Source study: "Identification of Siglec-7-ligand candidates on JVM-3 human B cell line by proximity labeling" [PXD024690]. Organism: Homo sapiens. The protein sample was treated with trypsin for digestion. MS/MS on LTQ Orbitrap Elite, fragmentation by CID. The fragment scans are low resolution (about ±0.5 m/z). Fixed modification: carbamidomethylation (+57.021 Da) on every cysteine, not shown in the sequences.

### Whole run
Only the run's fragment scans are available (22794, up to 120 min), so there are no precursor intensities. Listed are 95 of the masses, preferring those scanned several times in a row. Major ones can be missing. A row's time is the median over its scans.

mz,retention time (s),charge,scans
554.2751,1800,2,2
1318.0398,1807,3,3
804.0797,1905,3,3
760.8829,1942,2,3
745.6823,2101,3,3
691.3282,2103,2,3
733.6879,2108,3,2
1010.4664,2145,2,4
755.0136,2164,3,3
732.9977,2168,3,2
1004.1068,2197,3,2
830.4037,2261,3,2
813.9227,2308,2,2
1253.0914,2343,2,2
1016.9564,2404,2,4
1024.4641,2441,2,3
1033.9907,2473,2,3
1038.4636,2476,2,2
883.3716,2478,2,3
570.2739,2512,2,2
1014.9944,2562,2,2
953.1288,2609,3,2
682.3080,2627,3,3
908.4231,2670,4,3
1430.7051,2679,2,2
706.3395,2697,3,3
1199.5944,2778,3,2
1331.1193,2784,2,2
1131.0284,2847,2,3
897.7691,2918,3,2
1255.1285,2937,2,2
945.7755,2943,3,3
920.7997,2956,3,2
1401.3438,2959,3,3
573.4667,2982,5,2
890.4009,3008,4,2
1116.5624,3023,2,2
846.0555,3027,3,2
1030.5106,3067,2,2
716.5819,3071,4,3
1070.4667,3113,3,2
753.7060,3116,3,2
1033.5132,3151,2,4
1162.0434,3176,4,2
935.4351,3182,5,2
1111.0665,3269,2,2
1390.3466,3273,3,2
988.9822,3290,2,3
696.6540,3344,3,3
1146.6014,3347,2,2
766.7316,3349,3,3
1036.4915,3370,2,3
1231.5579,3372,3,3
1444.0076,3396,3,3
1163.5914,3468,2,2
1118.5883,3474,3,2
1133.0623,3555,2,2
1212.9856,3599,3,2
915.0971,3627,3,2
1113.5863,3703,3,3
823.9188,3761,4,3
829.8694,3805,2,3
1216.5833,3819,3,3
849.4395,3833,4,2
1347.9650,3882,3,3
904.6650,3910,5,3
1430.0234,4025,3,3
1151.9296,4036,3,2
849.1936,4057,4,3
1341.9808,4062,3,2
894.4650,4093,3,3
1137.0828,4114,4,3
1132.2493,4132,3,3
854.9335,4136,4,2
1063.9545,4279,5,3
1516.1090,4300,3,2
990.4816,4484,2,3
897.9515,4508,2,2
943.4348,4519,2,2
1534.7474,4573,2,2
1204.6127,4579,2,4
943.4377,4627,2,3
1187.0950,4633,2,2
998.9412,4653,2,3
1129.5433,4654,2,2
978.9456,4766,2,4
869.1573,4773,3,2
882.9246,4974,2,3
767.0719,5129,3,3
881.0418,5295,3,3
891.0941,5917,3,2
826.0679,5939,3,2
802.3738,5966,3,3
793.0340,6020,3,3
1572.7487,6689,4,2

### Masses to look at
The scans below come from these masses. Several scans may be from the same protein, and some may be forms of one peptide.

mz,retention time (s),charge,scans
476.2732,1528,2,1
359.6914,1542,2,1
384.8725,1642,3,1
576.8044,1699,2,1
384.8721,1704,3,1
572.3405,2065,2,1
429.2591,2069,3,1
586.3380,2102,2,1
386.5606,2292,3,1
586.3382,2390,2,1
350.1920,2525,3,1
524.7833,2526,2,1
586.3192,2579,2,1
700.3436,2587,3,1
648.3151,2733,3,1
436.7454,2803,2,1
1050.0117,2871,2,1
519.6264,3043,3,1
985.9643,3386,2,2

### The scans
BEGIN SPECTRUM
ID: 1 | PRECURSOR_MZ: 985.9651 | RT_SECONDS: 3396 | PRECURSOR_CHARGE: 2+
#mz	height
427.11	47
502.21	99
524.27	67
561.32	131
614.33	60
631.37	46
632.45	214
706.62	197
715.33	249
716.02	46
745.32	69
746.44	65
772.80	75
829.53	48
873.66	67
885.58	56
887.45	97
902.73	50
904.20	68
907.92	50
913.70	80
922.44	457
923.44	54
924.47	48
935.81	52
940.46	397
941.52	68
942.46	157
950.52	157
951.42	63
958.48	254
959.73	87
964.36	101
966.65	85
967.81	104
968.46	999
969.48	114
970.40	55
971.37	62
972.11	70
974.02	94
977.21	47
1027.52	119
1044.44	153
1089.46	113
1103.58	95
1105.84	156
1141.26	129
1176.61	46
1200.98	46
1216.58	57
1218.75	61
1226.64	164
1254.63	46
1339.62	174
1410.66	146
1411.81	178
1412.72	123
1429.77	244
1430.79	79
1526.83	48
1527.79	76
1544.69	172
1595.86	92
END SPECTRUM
Likeliest peptide: (+27.99)-VWLDPNETNEIANANSR (prob. 0.85) or something unlisted (prob. 0.15)
What each peak is: 427.11 [b(3)], 524.27 [b(4)-H2O], 561.32 [y(5)], 614.33 [y(6)-H2O], 632.45 [y(6)], 715.33 [y(13)^2+], 745.32 [y(7)], 772.80 [y(14)^2+], 829.53 [y(15)^2+], 913.70 [y(16)-H2O^2+], 922.44 [y(16)^2+], 971.37 [y(9)-NH3], 977.21 [prec-H2O^2+], 1089.46 [y(10)], 1218.75 [y(11)], 1226.64 [b(10)], 1339.62 [b(11)], 1410.66 [b(12)], 1429.77 [y(13)], 1430.79 [y(13) 13C], 1526.83 [y(14)-H2O], 1527.79 [y(14)-NH3], 1544.69 [y(14)], 1595.86 [b(14)]

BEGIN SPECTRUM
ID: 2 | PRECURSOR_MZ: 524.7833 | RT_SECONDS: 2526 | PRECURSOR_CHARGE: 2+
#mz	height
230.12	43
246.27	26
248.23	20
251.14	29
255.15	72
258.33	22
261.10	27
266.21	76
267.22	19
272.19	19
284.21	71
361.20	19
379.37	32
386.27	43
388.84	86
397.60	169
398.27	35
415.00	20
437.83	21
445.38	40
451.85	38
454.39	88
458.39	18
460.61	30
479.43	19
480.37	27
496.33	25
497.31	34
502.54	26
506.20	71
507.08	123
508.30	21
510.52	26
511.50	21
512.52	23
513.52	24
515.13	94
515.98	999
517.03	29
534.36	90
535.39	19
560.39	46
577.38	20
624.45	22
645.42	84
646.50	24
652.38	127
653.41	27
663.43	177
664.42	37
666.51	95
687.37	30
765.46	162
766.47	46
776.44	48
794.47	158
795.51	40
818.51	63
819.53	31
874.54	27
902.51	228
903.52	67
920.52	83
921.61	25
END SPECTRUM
Likeliest peptide: (+27.99)-ILMEHIHK (prob. 0.90)
What each peak is: 255.15 [b(2)], 266.21 [y(2)-H2O], 284.21 [y(2)], 379.37 [y(3)-H2O], 386.27 [b(3)], 388.84 [y(6)-H2O^2+], 454.39 [y(7)^2+], 497.31 [b(4)-H2O], 515.98 [prec-H2O^2+], 534.36 [y(4)], 535.39 [y(4) 13C], 645.42 [y(5)-H2O], 646.50 [y(5)-H2O 13C], 652.38 [b(5)], 653.41 [b(5) 13C], 663.43 [y(5)], 664.42 [y(5) 13C], 765.46 [b(6)], 766.47 [b(6) 13C], 776.44 [y(6)-H2O], 794.47 [y(6)], 795.51 [y(6) 13C], 874.54 [a(7)], 902.51 [b(7)], 903.52 [b(7) 13C]

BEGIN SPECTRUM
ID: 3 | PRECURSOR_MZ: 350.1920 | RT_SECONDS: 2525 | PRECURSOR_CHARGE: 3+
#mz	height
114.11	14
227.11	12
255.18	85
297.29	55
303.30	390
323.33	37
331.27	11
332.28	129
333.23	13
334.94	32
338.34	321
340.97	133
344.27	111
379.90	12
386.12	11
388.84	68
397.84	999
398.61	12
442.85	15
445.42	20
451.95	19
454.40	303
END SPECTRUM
Likeliest peptide: (+27.99)-ILMEHIHK (prob. 0.85) or something unlisted (prob. 0.15)
What each peak is: 255.18 [b(2)], 303.30 [y(7)^3+], 323.33 [y(5)-H2O^2+], 332.28 [y(5)^2+], 344.27 [prec-H2O^3+], 388.84 [y(6)-H2O^2+], 397.84 [y(6)^2+], 445.42 [y(7)-H2O^2+], 454.40 [y(7)^2+]

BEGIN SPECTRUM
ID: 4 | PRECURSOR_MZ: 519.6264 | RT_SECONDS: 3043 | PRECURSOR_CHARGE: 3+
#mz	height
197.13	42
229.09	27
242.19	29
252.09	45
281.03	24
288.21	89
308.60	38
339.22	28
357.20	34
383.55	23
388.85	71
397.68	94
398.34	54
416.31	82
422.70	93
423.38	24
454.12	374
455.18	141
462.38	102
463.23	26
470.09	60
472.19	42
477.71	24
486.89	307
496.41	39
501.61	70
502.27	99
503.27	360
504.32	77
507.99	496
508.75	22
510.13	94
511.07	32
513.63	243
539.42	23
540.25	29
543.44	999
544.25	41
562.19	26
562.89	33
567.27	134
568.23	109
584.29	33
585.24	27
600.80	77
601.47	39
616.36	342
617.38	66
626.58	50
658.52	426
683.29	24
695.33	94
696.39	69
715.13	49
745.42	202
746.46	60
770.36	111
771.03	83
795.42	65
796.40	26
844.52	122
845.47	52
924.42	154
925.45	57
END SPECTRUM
Likeliest peptide: QLDDLKVELSQLR (prob. 0.99)
What each peak is: 242.19 [b(2)], 288.21 [y(2)], 339.22 [b(3)-H2O], 397.68 [b(7)-H2O^2+], 416.31 [y(3)], 422.70 [y(7)^2+], 454.12 [b(4)-H2O], 462.38 [b(8)-H2O^2+], 472.19 [b(4)], 486.89 [y(8)^2+], 503.27 [y(4)], 504.32 [y(4) 13C], 513.63 [prec-H2O^3+], 543.44 [y(9)^2+], 567.27 [b(5)-H2O], 616.36 [y(5)], 617.38 [y(5) 13C], 658.52 [y(11)^2+], 695.33 [b(6)-H2O], 745.42 [y(6)], 746.46 [y(6) 13C], 844.52 [y(7)], 845.47 [y(7) 13C], 924.42 [b(8)-NH3], 925.45 [b(8)-NH3 13C]

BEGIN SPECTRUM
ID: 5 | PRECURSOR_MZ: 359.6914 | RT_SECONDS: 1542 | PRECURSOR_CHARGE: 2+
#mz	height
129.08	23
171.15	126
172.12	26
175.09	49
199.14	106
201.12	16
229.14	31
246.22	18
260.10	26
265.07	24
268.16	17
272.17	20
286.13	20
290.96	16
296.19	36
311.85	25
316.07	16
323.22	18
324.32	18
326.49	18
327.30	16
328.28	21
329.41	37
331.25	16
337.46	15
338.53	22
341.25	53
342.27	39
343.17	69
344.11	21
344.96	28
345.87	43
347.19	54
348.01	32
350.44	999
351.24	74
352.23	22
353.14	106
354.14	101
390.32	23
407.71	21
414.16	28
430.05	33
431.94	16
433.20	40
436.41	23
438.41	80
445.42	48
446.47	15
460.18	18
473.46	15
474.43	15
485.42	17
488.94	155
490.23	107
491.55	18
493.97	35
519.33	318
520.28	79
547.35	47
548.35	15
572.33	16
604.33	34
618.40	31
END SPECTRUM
Likeliest peptide: (+27.99)-VTGGAASK (prob. 0.65) or something unlisted (prob. 0.35)
What each peak is: 129.08 [y(1)-H2O], 229.14 [b(2)], 286.13 [b(3)], 343.17 [b(4)], 350.44 [prec-H2O^2+], 414.16 [b(5)], 433.20 [y(5)], 490.23 [y(6)]

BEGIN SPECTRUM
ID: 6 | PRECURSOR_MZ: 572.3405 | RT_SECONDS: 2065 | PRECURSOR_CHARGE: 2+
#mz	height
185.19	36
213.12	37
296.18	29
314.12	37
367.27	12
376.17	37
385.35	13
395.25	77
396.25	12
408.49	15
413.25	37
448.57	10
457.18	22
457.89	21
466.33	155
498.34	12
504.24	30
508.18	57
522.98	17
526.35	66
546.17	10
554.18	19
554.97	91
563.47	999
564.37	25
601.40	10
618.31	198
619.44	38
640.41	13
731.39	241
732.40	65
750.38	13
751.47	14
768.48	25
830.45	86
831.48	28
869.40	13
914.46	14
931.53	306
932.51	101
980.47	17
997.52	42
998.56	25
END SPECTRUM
Likeliest peptide: VLTVINQTQK (prob. 0.99)
What each peak is: 185.19 [a(2)], 213.12 [b(2)], 296.18 [b(3)-H2O], 314.12 [b(3)], 376.17 [y(3)], 395.25 [b(4)-H2O], 396.25 [b(4)-H2O 13C], 413.25 [b(4)], 457.18 [y(8)-H2O^2+], 466.33 [y(8)^2+], 504.24 [y(4)], 508.18 [b(5)-H2O], 526.35 [b(5)], 563.47 [prec-H2O^2+], 618.31 [y(5)], 619.44 [y(5) 13C], 640.41 [b(6)], 731.39 [y(6)], 732.40 [y(6) 13C], 750.38 [b(7)-H2O], 768.48 [b(7)], 830.45 [y(7)], 831.48 [y(7) 13C], 931.53 [y(8)], 932.51 [y(8) 13C], 997.52 [b(9)], 998.56 [b(9) 13C]

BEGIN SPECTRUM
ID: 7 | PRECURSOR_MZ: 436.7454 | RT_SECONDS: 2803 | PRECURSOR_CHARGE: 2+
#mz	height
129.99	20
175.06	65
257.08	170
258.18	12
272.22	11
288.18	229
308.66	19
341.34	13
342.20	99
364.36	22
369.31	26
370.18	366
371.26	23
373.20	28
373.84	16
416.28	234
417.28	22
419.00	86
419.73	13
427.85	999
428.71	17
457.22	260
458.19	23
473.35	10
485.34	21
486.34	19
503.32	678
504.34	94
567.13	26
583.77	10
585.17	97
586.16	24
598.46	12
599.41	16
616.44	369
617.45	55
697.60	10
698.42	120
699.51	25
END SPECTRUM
Compared with scan 4, the neutral mass is about 684.38 Da lighter. The peaks in common include scan 4's y(2), y(3), y(4) and y(5).
Likeliest peptide: (+27.99)-VELSQLR (prob. 0.90)
What each peak is: 175.06 [y(1)], 257.08 [b(2)], 288.18 [y(2)], 342.20 [a(3)], 364.36 [y(6)-H2O^2+], 370.18 [b(3)], 371.26 [b(3) 13C], 373.20 [y(6)^2+], 416.28 [y(3)], 417.28 [y(3) 13C], 427.85 [prec-H2O^2+], 457.22 [b(4)], 458.19 [b(4) 13C], 485.34 [y(4)-H2O], 503.32 [y(4)], 504.34 [y(4) 13C], 567.13 [b(5)-H2O], 585.17 [b(5)], 586.16 [b(5) 13C], 616.44 [y(5)], 617.45 [y(5) 13C], 698.42 [b(6)], 699.51 [b(6) 13C]

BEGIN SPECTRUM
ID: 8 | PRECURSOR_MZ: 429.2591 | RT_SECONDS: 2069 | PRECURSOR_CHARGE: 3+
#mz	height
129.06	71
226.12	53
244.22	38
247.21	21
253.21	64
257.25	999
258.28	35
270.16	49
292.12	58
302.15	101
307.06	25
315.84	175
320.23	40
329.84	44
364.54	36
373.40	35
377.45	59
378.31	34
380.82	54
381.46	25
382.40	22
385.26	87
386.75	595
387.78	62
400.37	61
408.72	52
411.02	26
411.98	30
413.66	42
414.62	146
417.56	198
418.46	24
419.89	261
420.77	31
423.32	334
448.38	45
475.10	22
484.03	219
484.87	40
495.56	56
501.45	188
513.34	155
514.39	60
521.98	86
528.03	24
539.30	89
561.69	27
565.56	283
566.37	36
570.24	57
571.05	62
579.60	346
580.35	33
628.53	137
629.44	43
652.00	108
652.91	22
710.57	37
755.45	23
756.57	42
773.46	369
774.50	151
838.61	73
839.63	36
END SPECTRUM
Likeliest peptide: (+27.99)-KYKPLDLRPK (prob. 0.80) or something unlisted (prob. 0.20)
What each peak is: 244.22 [y(2)], 257.25 [y(4)^2+], 302.15 [b(2)-H2O], 320.23 [b(2)], 329.84 [b(5)^2+], 400.37 [y(3)], 419.89 [y(7)^2+], 423.32 [prec-H2O^3+], 448.38 [b(3)], 484.03 [y(8)^2+], 513.34 [y(4)], 514.39 [y(4) 13C], 521.98 [b(8)^2+], 565.56 [y(9)^2+], 628.53 [y(5)], 629.44 [y(5) 13C], 773.46 [b(6)], 774.50 [b(6) 13C], 838.61 [y(7)], 839.63 [y(7) 13C]

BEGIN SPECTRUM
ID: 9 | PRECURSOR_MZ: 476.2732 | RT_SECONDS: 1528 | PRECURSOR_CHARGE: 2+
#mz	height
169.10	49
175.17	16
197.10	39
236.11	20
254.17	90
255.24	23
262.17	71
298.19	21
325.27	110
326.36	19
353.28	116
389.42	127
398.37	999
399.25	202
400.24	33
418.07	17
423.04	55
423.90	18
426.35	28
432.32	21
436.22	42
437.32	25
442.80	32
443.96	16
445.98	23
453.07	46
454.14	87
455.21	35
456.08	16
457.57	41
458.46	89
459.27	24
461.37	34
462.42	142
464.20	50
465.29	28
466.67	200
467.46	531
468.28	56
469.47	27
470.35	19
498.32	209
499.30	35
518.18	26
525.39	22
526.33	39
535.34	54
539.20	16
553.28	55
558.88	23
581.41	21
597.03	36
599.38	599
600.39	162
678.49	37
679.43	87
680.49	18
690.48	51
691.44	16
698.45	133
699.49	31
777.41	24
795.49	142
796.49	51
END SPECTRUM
Likeliest peptide: (+27.99)-KPVTVHSR (prob. 0.75) or K(+27.99)PVTVHSR (prob. 0.10)
The doubt is over which residue is modified.
What each peak is under the best match: 175.17 [y(1)], 254.17 [b(2)], 262.17 [y(2)], 325.27 [a(3)], 353.28 [b(3)], 389.42 [b(7)^2+ or y(7)-H2O^2+], 398.37 [y(7)^2+], 399.25 [y(3)], 400.24 [y(3) 13C], 426.35 [a(4)], 436.22 [b(4)-H2O], 467.46 [prec-H2O^2+], 498.32 [y(4)], 499.30 [y(4) 13C], 525.39 [a(5)], 535.34 [b(5)-H2O], 553.28 [b(5)], 581.41 [y(5)-H2O], 599.38 [y(5)], 600.39 [y(5) 13C], 690.48 [b(6)], 691.44 [b(6) 13C], 698.45 [y(6)], 699.49 [y(6) 13C], 777.41 [b(7)], 795.49 [y(7)], 796.49 [y(7) 13C]

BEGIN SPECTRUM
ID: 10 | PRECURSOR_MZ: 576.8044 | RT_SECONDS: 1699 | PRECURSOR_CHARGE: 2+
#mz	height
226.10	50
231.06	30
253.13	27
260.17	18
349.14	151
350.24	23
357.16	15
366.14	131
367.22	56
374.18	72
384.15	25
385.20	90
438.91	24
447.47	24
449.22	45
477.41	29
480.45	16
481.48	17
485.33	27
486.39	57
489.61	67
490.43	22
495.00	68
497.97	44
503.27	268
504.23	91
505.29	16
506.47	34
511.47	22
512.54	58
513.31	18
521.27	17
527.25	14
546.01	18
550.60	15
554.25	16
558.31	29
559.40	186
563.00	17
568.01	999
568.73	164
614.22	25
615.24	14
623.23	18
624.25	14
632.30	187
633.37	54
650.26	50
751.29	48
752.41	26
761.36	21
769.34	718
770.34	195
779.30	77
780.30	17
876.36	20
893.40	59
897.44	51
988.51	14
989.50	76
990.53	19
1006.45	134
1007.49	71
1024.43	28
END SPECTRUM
Likeliest peptide: (+27.99)-LNKHEENLK (prob. 0.90)
What each peak is: 260.17 [y(2)], 366.14 [b(3)-H2O], 374.18 [y(3)], 384.15 [b(3)], 385.20 [y(6)^2+], 449.22 [y(7)^2+], 485.33 [y(4)-H2O], 503.27 [y(4)], 521.27 [b(4)], 568.01 [prec-H2O^2+], 568.73 [prec-NH3^2+], 614.22 [y(5)-H2O], 632.30 [y(5)], 650.26 [b(5)], 761.36 [b(6)-H2O], 769.34 [y(6)], 770.34 [y(6) 13C], 779.30 [b(6)], 780.30 [b(6) 13C], 876.36 [b(7)-NH3], 893.40 [b(7)], 897.44 [y(7)], 989.50 [b(8)-NH3], 990.53 [b(8)-NH3 13C], 1006.45 [b(8)], 1007.49 [b(8) 13C]

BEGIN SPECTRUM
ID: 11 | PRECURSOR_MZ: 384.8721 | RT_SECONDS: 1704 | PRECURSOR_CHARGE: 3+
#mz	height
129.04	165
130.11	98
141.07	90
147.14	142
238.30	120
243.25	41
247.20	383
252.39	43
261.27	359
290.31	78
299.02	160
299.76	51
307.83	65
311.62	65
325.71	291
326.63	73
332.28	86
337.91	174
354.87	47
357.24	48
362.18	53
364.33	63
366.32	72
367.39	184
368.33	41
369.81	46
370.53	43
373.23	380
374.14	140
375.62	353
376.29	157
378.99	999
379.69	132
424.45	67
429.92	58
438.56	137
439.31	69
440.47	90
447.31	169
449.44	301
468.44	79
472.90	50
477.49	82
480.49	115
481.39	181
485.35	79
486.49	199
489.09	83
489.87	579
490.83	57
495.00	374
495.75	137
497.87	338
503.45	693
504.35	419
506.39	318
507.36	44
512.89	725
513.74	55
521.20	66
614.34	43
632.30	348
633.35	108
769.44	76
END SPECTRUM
The same neutral mass as scan 10, at another charge and at about the same time. The peaks in common include scan 10's b(4), y(5), y(6) and y(7)^2+.
Likeliest peptide: (+27.99)-LNKHEENLK (prob. 0.85) or something unlisted (prob. 0.15)
What each peak is: 147.14 [y(1)], 261.27 [b(4)^2+], 325.71 [b(5)^2+], 337.91 [y(8)^3+], 357.24 [y(3)-NH3], 376.29 [y(6)-H2O^2+], 378.99 [prec-H2O^3+], 440.47 [y(7)-H2O^2+], 447.31 [b(7)^2+], 449.44 [y(7)^2+], 506.39 [y(8)^2+], 521.20 [b(4)], 632.30 [y(5)], 633.35 [y(5) 13C], 769.44 [y(6)]

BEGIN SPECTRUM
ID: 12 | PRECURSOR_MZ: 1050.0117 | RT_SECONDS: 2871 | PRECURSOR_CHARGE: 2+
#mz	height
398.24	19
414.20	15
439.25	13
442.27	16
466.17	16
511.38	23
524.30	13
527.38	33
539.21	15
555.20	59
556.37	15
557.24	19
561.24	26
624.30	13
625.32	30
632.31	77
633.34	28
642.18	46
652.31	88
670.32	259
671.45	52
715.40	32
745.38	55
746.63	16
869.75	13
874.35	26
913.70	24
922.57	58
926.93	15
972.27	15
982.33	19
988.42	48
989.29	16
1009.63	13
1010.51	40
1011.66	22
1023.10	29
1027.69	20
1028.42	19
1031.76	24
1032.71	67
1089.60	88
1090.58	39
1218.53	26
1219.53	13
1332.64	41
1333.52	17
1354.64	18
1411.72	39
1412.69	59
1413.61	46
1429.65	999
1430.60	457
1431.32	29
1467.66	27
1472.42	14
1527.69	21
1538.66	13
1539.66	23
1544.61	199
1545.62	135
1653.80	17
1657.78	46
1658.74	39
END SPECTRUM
Compared with scan 1, the neutral mass is about 128.09 Da heavier. The peaks in common include that scan's y(6), y(7), y(10), y(11), y(13), y(13)^2+, y(14) and y(16)^2+. Shifted by that mass: scan 1's b(3) to 555.20 (b(4) here), b(10) to 1354.64 (b(11) here), b(11) to 1467.66 (b(12) here).
Likeliest peptide: (+27.99)-KVWLDPNETNEIANANSR (prob. 0.85) or something unlisted (prob. 0.15)
What each peak is: 414.20 [a(3)], 442.27 [b(3)], 527.38 [a(4)], 555.20 [b(4)], 556.37 [b(4) 13C], 561.24 [y(5)], 632.31 [y(6)], 633.34 [y(6) 13C], 652.31 [b(5)-H2O], 670.32 [b(5)], 671.45 [b(5) 13C], 715.40 [y(13)^2+], 745.38 [y(7)], 874.35 [y(8)], 922.57 [y(16)^2+], 988.42 [y(9)], 989.29 [y(9) 13C], 1010.51 [b(8)], 1011.66 [b(8) 13C], 1089.60 [y(10)], 1090.58 [y(10) 13C], 1218.53 [y(11)], 1219.53 [y(11) 13C], 1332.64 [y(12)], 1333.52 [y(12) 13C], 1354.64 [b(11)], 1411.72 [y(13)-H2O], 1412.69 [y(13)-NH3], 1413.61 [y(13)-NH3 13C], 1429.65 [y(13)], 1430.60 [y(13) 13C], 1467.66 [b(12)], 1527.69 [y(14)-NH3], 1544.61 [y(14)], 1545.62 [y(14) 13C], 1657.78 [y(15)], 1658.74 [y(15) 13C]

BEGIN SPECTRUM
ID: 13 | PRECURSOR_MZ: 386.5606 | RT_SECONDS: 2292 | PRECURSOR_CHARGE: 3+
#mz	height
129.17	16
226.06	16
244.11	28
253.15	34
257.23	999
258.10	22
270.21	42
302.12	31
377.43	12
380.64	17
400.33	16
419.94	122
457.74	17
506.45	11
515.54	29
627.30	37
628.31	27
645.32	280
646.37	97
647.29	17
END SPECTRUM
Likeliest peptide: (+27.99)-YKPLDLRPK (prob. 0.90)
What each peak is: 244.11 [y(2)], 257.23 [y(4)^2+], 302.12 [b(2)-H2O], 419.94 [y(7)^2+], 627.30 [b(5)-H2O], 645.32 [b(5)], 646.37 [b(5) 13C]

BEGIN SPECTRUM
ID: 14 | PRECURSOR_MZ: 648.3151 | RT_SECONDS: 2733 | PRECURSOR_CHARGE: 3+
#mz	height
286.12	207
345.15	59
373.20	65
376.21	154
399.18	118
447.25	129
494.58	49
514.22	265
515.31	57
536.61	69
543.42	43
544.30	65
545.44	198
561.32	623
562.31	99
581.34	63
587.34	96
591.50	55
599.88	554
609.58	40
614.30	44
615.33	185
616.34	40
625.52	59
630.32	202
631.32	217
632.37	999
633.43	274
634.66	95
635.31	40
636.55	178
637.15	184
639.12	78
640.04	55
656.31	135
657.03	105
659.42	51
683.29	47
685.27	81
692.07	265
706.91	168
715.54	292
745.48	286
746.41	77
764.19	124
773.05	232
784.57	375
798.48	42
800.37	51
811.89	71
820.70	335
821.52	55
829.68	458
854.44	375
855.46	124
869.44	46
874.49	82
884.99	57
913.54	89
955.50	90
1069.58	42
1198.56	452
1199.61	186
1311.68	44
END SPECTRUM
Compared with scan 1, this peptide measures about 27.99 Da lighter. Shared peaks include scan 1's y(5), y(6), y(7), y(13)^2+, y(14)^2+ and y(15)^2+. Moved by the same mass: scan 1's b(3) to 399.18, b(10) to 1198.56, b(11) to 1311.68.
Likeliest peptide: VWLDPNETNEIANANSR (prob. 0.99)
What each peak is: 286.12 [b(2)], 373.20 [y(7)^2+], 376.21 [y(3)], 399.18 [b(3)], 447.25 [y(4)], 514.22 [b(4)], 515.31 [b(4) 13C], 544.30 [y(5)-NH3], 545.44 [y(10)^2+], 561.32 [y(5)], 562.31 [y(5) 13C], 599.88 [b(10)^2+], 614.30 [y(6)-H2O], 615.33 [y(6)-NH3], 616.34 [y(6)-NH3 13C], 632.37 [y(6)], 633.43 [y(6) 13C], 656.31 [b(11)^2+], 692.07 [b(12)^2+], 715.54 [y(13)^2+], 745.48 [y(7)], 746.41 [y(7) 13C], 773.05 [y(14)^2+], 784.57 [b(14)^2+], 829.68 [y(15)^2+], 854.44 [b(7)], 855.46 [b(7) 13C], 874.49 [y(8)], 884.99 [b(16)^2+], 913.54 [y(16)-H2O^2+], 955.50 [b(8)], 1069.58 [b(9)], 1198.56 [b(10)], 1199.61 [b(10) 13C], 1311.68 [b(11)]

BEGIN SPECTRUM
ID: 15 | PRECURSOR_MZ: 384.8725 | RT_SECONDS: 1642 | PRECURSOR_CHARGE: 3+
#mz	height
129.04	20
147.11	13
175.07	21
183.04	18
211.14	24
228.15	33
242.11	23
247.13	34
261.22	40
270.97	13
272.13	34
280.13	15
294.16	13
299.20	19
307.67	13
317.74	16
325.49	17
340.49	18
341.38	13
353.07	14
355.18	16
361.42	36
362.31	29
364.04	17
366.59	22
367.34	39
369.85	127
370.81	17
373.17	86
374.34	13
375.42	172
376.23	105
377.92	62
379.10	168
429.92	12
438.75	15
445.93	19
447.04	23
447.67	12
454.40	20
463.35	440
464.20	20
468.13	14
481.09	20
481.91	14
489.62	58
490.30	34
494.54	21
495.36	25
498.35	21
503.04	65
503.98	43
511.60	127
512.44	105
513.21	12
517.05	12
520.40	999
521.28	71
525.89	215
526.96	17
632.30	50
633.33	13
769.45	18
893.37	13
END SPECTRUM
Likeliest peptide: LNK(+27.99)HEENLK (prob. 0.90)
What each peak is: 211.14 [b(2)-NH3], 228.15 [b(2)], 242.11 [y(2)-H2O], 261.22 [b(4)^2+], 379.10 [prec-H2O^3+], 463.35 [y(7)^2+], 511.60 [y(8)-H2O^2+ or y(8)-NH3^2+], 520.40 [y(8)^2+]

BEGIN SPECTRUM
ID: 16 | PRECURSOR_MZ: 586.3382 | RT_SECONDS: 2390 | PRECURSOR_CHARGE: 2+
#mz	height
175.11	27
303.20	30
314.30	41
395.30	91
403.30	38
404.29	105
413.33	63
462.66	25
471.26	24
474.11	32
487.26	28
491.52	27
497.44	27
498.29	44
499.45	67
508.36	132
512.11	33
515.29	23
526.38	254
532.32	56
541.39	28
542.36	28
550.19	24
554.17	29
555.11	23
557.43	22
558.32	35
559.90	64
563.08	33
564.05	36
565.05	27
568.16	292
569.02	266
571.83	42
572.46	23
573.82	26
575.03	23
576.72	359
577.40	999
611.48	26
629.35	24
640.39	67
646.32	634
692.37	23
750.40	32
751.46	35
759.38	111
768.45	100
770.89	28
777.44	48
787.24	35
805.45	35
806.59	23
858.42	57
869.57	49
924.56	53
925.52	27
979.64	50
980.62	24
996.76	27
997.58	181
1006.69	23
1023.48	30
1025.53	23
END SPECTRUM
Likeliest peptide: unassigned

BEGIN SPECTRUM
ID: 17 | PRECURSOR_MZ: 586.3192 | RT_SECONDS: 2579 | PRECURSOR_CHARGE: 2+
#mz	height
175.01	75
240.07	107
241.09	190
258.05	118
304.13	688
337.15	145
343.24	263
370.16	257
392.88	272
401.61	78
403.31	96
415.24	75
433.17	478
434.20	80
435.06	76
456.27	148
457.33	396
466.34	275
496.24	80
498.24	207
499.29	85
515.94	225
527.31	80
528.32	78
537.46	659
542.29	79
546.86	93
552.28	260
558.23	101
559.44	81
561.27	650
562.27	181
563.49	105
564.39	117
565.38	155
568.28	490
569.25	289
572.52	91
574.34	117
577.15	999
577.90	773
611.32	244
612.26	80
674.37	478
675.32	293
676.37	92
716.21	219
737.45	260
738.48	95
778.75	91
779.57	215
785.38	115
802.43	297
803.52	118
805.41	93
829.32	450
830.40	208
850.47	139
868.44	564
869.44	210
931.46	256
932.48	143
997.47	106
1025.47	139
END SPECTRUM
Likeliest peptide: (+27.99)-LVEQLKEER (prob. 0.90)
What each peak is: 175.01 [y(1)], 241.09 [b(2)], 304.13 [y(2)], 370.16 [b(3)], 401.61 [y(6)^2+], 415.24 [y(3)-H2O], 433.17 [y(3)], 434.20 [y(3) 13C], 466.34 [y(7)^2+], 498.24 [b(4)], 499.29 [b(4) 13C], 515.94 [y(8)^2+], 561.27 [y(4)], 562.27 [y(4) 13C], 577.15 [prec-H2O^2+], 611.32 [b(5)], 612.26 [b(5) 13C], 674.37 [y(5)], 785.38 [y(6)-NH3], 802.43 [y(6)], 803.52 [y(6) 13C], 850.47 [b(7)-H2O], 868.44 [b(7)], 869.44 [b(7) 13C], 931.46 [y(7)], 932.48 [y(7) 13C], 997.47 [b(8)]

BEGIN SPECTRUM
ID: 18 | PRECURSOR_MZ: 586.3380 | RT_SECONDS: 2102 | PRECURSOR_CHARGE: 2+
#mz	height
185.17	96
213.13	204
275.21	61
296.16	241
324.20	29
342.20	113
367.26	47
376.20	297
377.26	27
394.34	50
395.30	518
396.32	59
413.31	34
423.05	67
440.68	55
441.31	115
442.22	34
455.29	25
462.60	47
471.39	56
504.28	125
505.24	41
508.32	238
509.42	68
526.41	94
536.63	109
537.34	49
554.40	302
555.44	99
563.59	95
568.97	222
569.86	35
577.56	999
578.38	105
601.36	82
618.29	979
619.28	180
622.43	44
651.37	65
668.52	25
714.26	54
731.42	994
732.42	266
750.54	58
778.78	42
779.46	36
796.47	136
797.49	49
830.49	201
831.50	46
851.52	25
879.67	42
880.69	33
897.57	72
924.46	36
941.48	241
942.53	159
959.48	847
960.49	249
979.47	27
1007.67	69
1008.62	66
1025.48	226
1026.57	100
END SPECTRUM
Against scan 6, this peptide measures about 27.99 Da heavier. Recurring here: that scan's b(2), y(3), y(4), y(5), y(6) and y(7). Moved by the same mass: scan 6's b(3) to 342.20, b(4) to 441.31, b(5) to 554.40, b(6) to 668.52, b(7) to 796.47.
Likeliest peptide: VLT(+27.99)VINQTQK (prob. 0.90)
What each peak is: 185.17 [a(2)], 213.13 [b(2)], 275.21 [y(2)], 324.20 [b(3)-H2O], 342.20 [b(3)], 376.20 [y(3)], 377.26 [y(3) 13C], 413.31 [a(4)], 441.31 [b(4)], 442.22 [b(4) 13C], 504.28 [y(4)], 505.24 [y(4) 13C], 526.41 [a(5)], 554.40 [b(5)], 555.44 [b(5) 13C], 577.56 [prec-H2O^2+], 601.36 [y(5)-NH3], 618.29 [y(5)], 619.28 [y(5) 13C], 651.37 [b(6)-NH3], 668.52 [b(6)], 731.42 [y(6)], 732.42 [y(6) 13C], 779.46 [b(7)-NH3], 796.47 [b(7)], 797.49 [b(7) 13C], 830.49 [y(7)], 831.50 [y(7) 13C], 897.57 [b(8)], 941.48 [y(8)-H2O], 959.48 [y(8)], 960.49 [y(8) 13C], 1007.67 [b(9)-H2O], 1025.48 [b(9)], 1026.57 [b(9) 13C]

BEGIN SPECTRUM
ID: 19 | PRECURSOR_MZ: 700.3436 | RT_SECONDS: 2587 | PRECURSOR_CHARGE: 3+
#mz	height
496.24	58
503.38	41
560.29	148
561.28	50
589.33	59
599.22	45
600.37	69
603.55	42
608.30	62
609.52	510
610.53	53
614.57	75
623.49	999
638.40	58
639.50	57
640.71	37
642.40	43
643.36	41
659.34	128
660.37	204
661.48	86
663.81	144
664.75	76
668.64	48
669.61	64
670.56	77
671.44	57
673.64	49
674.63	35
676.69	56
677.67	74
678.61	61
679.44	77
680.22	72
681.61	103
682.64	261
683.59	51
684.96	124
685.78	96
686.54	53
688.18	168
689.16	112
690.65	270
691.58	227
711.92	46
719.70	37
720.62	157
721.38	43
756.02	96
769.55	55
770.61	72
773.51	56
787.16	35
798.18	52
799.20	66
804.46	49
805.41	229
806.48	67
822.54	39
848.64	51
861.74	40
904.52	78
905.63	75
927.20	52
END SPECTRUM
Likeliest peptide: KVWLDPNETNEIANANS(+27.99)R (prob. 0.85) or something unlisted (prob. 0.15)
What each peak is: 589.33 [y(5)], 623.49 [y(11)^2+], 660.37 [y(6)], 661.48 [y(6) 13C], 663.81 [b(11)^2+], 720.62 [b(12)^2+ or y(13)-H2O^2+], 756.02 [b(13)^2+]

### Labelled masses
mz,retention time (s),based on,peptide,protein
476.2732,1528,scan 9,(+27.99)-KPVTVHSR (site uncertain),RPL19
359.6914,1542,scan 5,(+27.99)-VTGGAASK (uncertain),"RPL35, if the peptide is right"
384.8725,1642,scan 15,LNK(+27.99)HEENLK,RPL35
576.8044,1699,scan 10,(+27.99)-LNKHEENLK,RPL35
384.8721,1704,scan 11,(+27.99)-LNKHEENLK,RPL35
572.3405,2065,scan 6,VLTVINQTQK,RPL35
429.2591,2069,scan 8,(+27.99)-KYKPLDLRPK (uncertain),"RPL35, if the peptide is right"
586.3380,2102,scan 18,VLT(+27.99)VINQTQK,RPL35
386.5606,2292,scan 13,(+27.99)-YKPLDLRPK,RPL35
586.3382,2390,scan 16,unknown,-
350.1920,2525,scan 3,(+27.99)-ILMEHIHK,RPL19
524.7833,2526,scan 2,(+27.99)-ILMEHIHK,RPL19
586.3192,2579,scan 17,(+27.99)-LVEQLKEER,LUC7L3
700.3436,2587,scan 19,KVWLDPNETNEIANANS(+27.99)R,RPL19
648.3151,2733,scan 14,VWLDPNETNEIANANSR,RPL19
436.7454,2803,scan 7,(+27.99)-VELSQLR,RPL35 (or a close relative)
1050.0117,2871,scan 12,(+27.99)-KVWLDPNETNEIANANSR,RPL19
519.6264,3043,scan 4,QLDDLKVELSQLR,RPL35
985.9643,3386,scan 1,(+27.99)-VWLDPNETNEIANANSR,RPL19

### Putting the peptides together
- Scans 1, 2, 3, 9, 12, 14 and 19: 4 peptides of Large ribosomal subunit protein eL19 (RPL19, P84098). These scans cover residues 21-38, 53-60 and 137-144 of its 196 residues.
- Scans 4, 6, 7, 10, 11, 13, 15 and 18: 5 peptides of Large ribosomal subunit protein uL29 (RPL35, P42766). These scans cover residues 20-32, 57-66, 78-86 and 95-103 of its 123 residues. 1 of the peptides could also come from a close relative. Scans 5 and 8 may belong here too.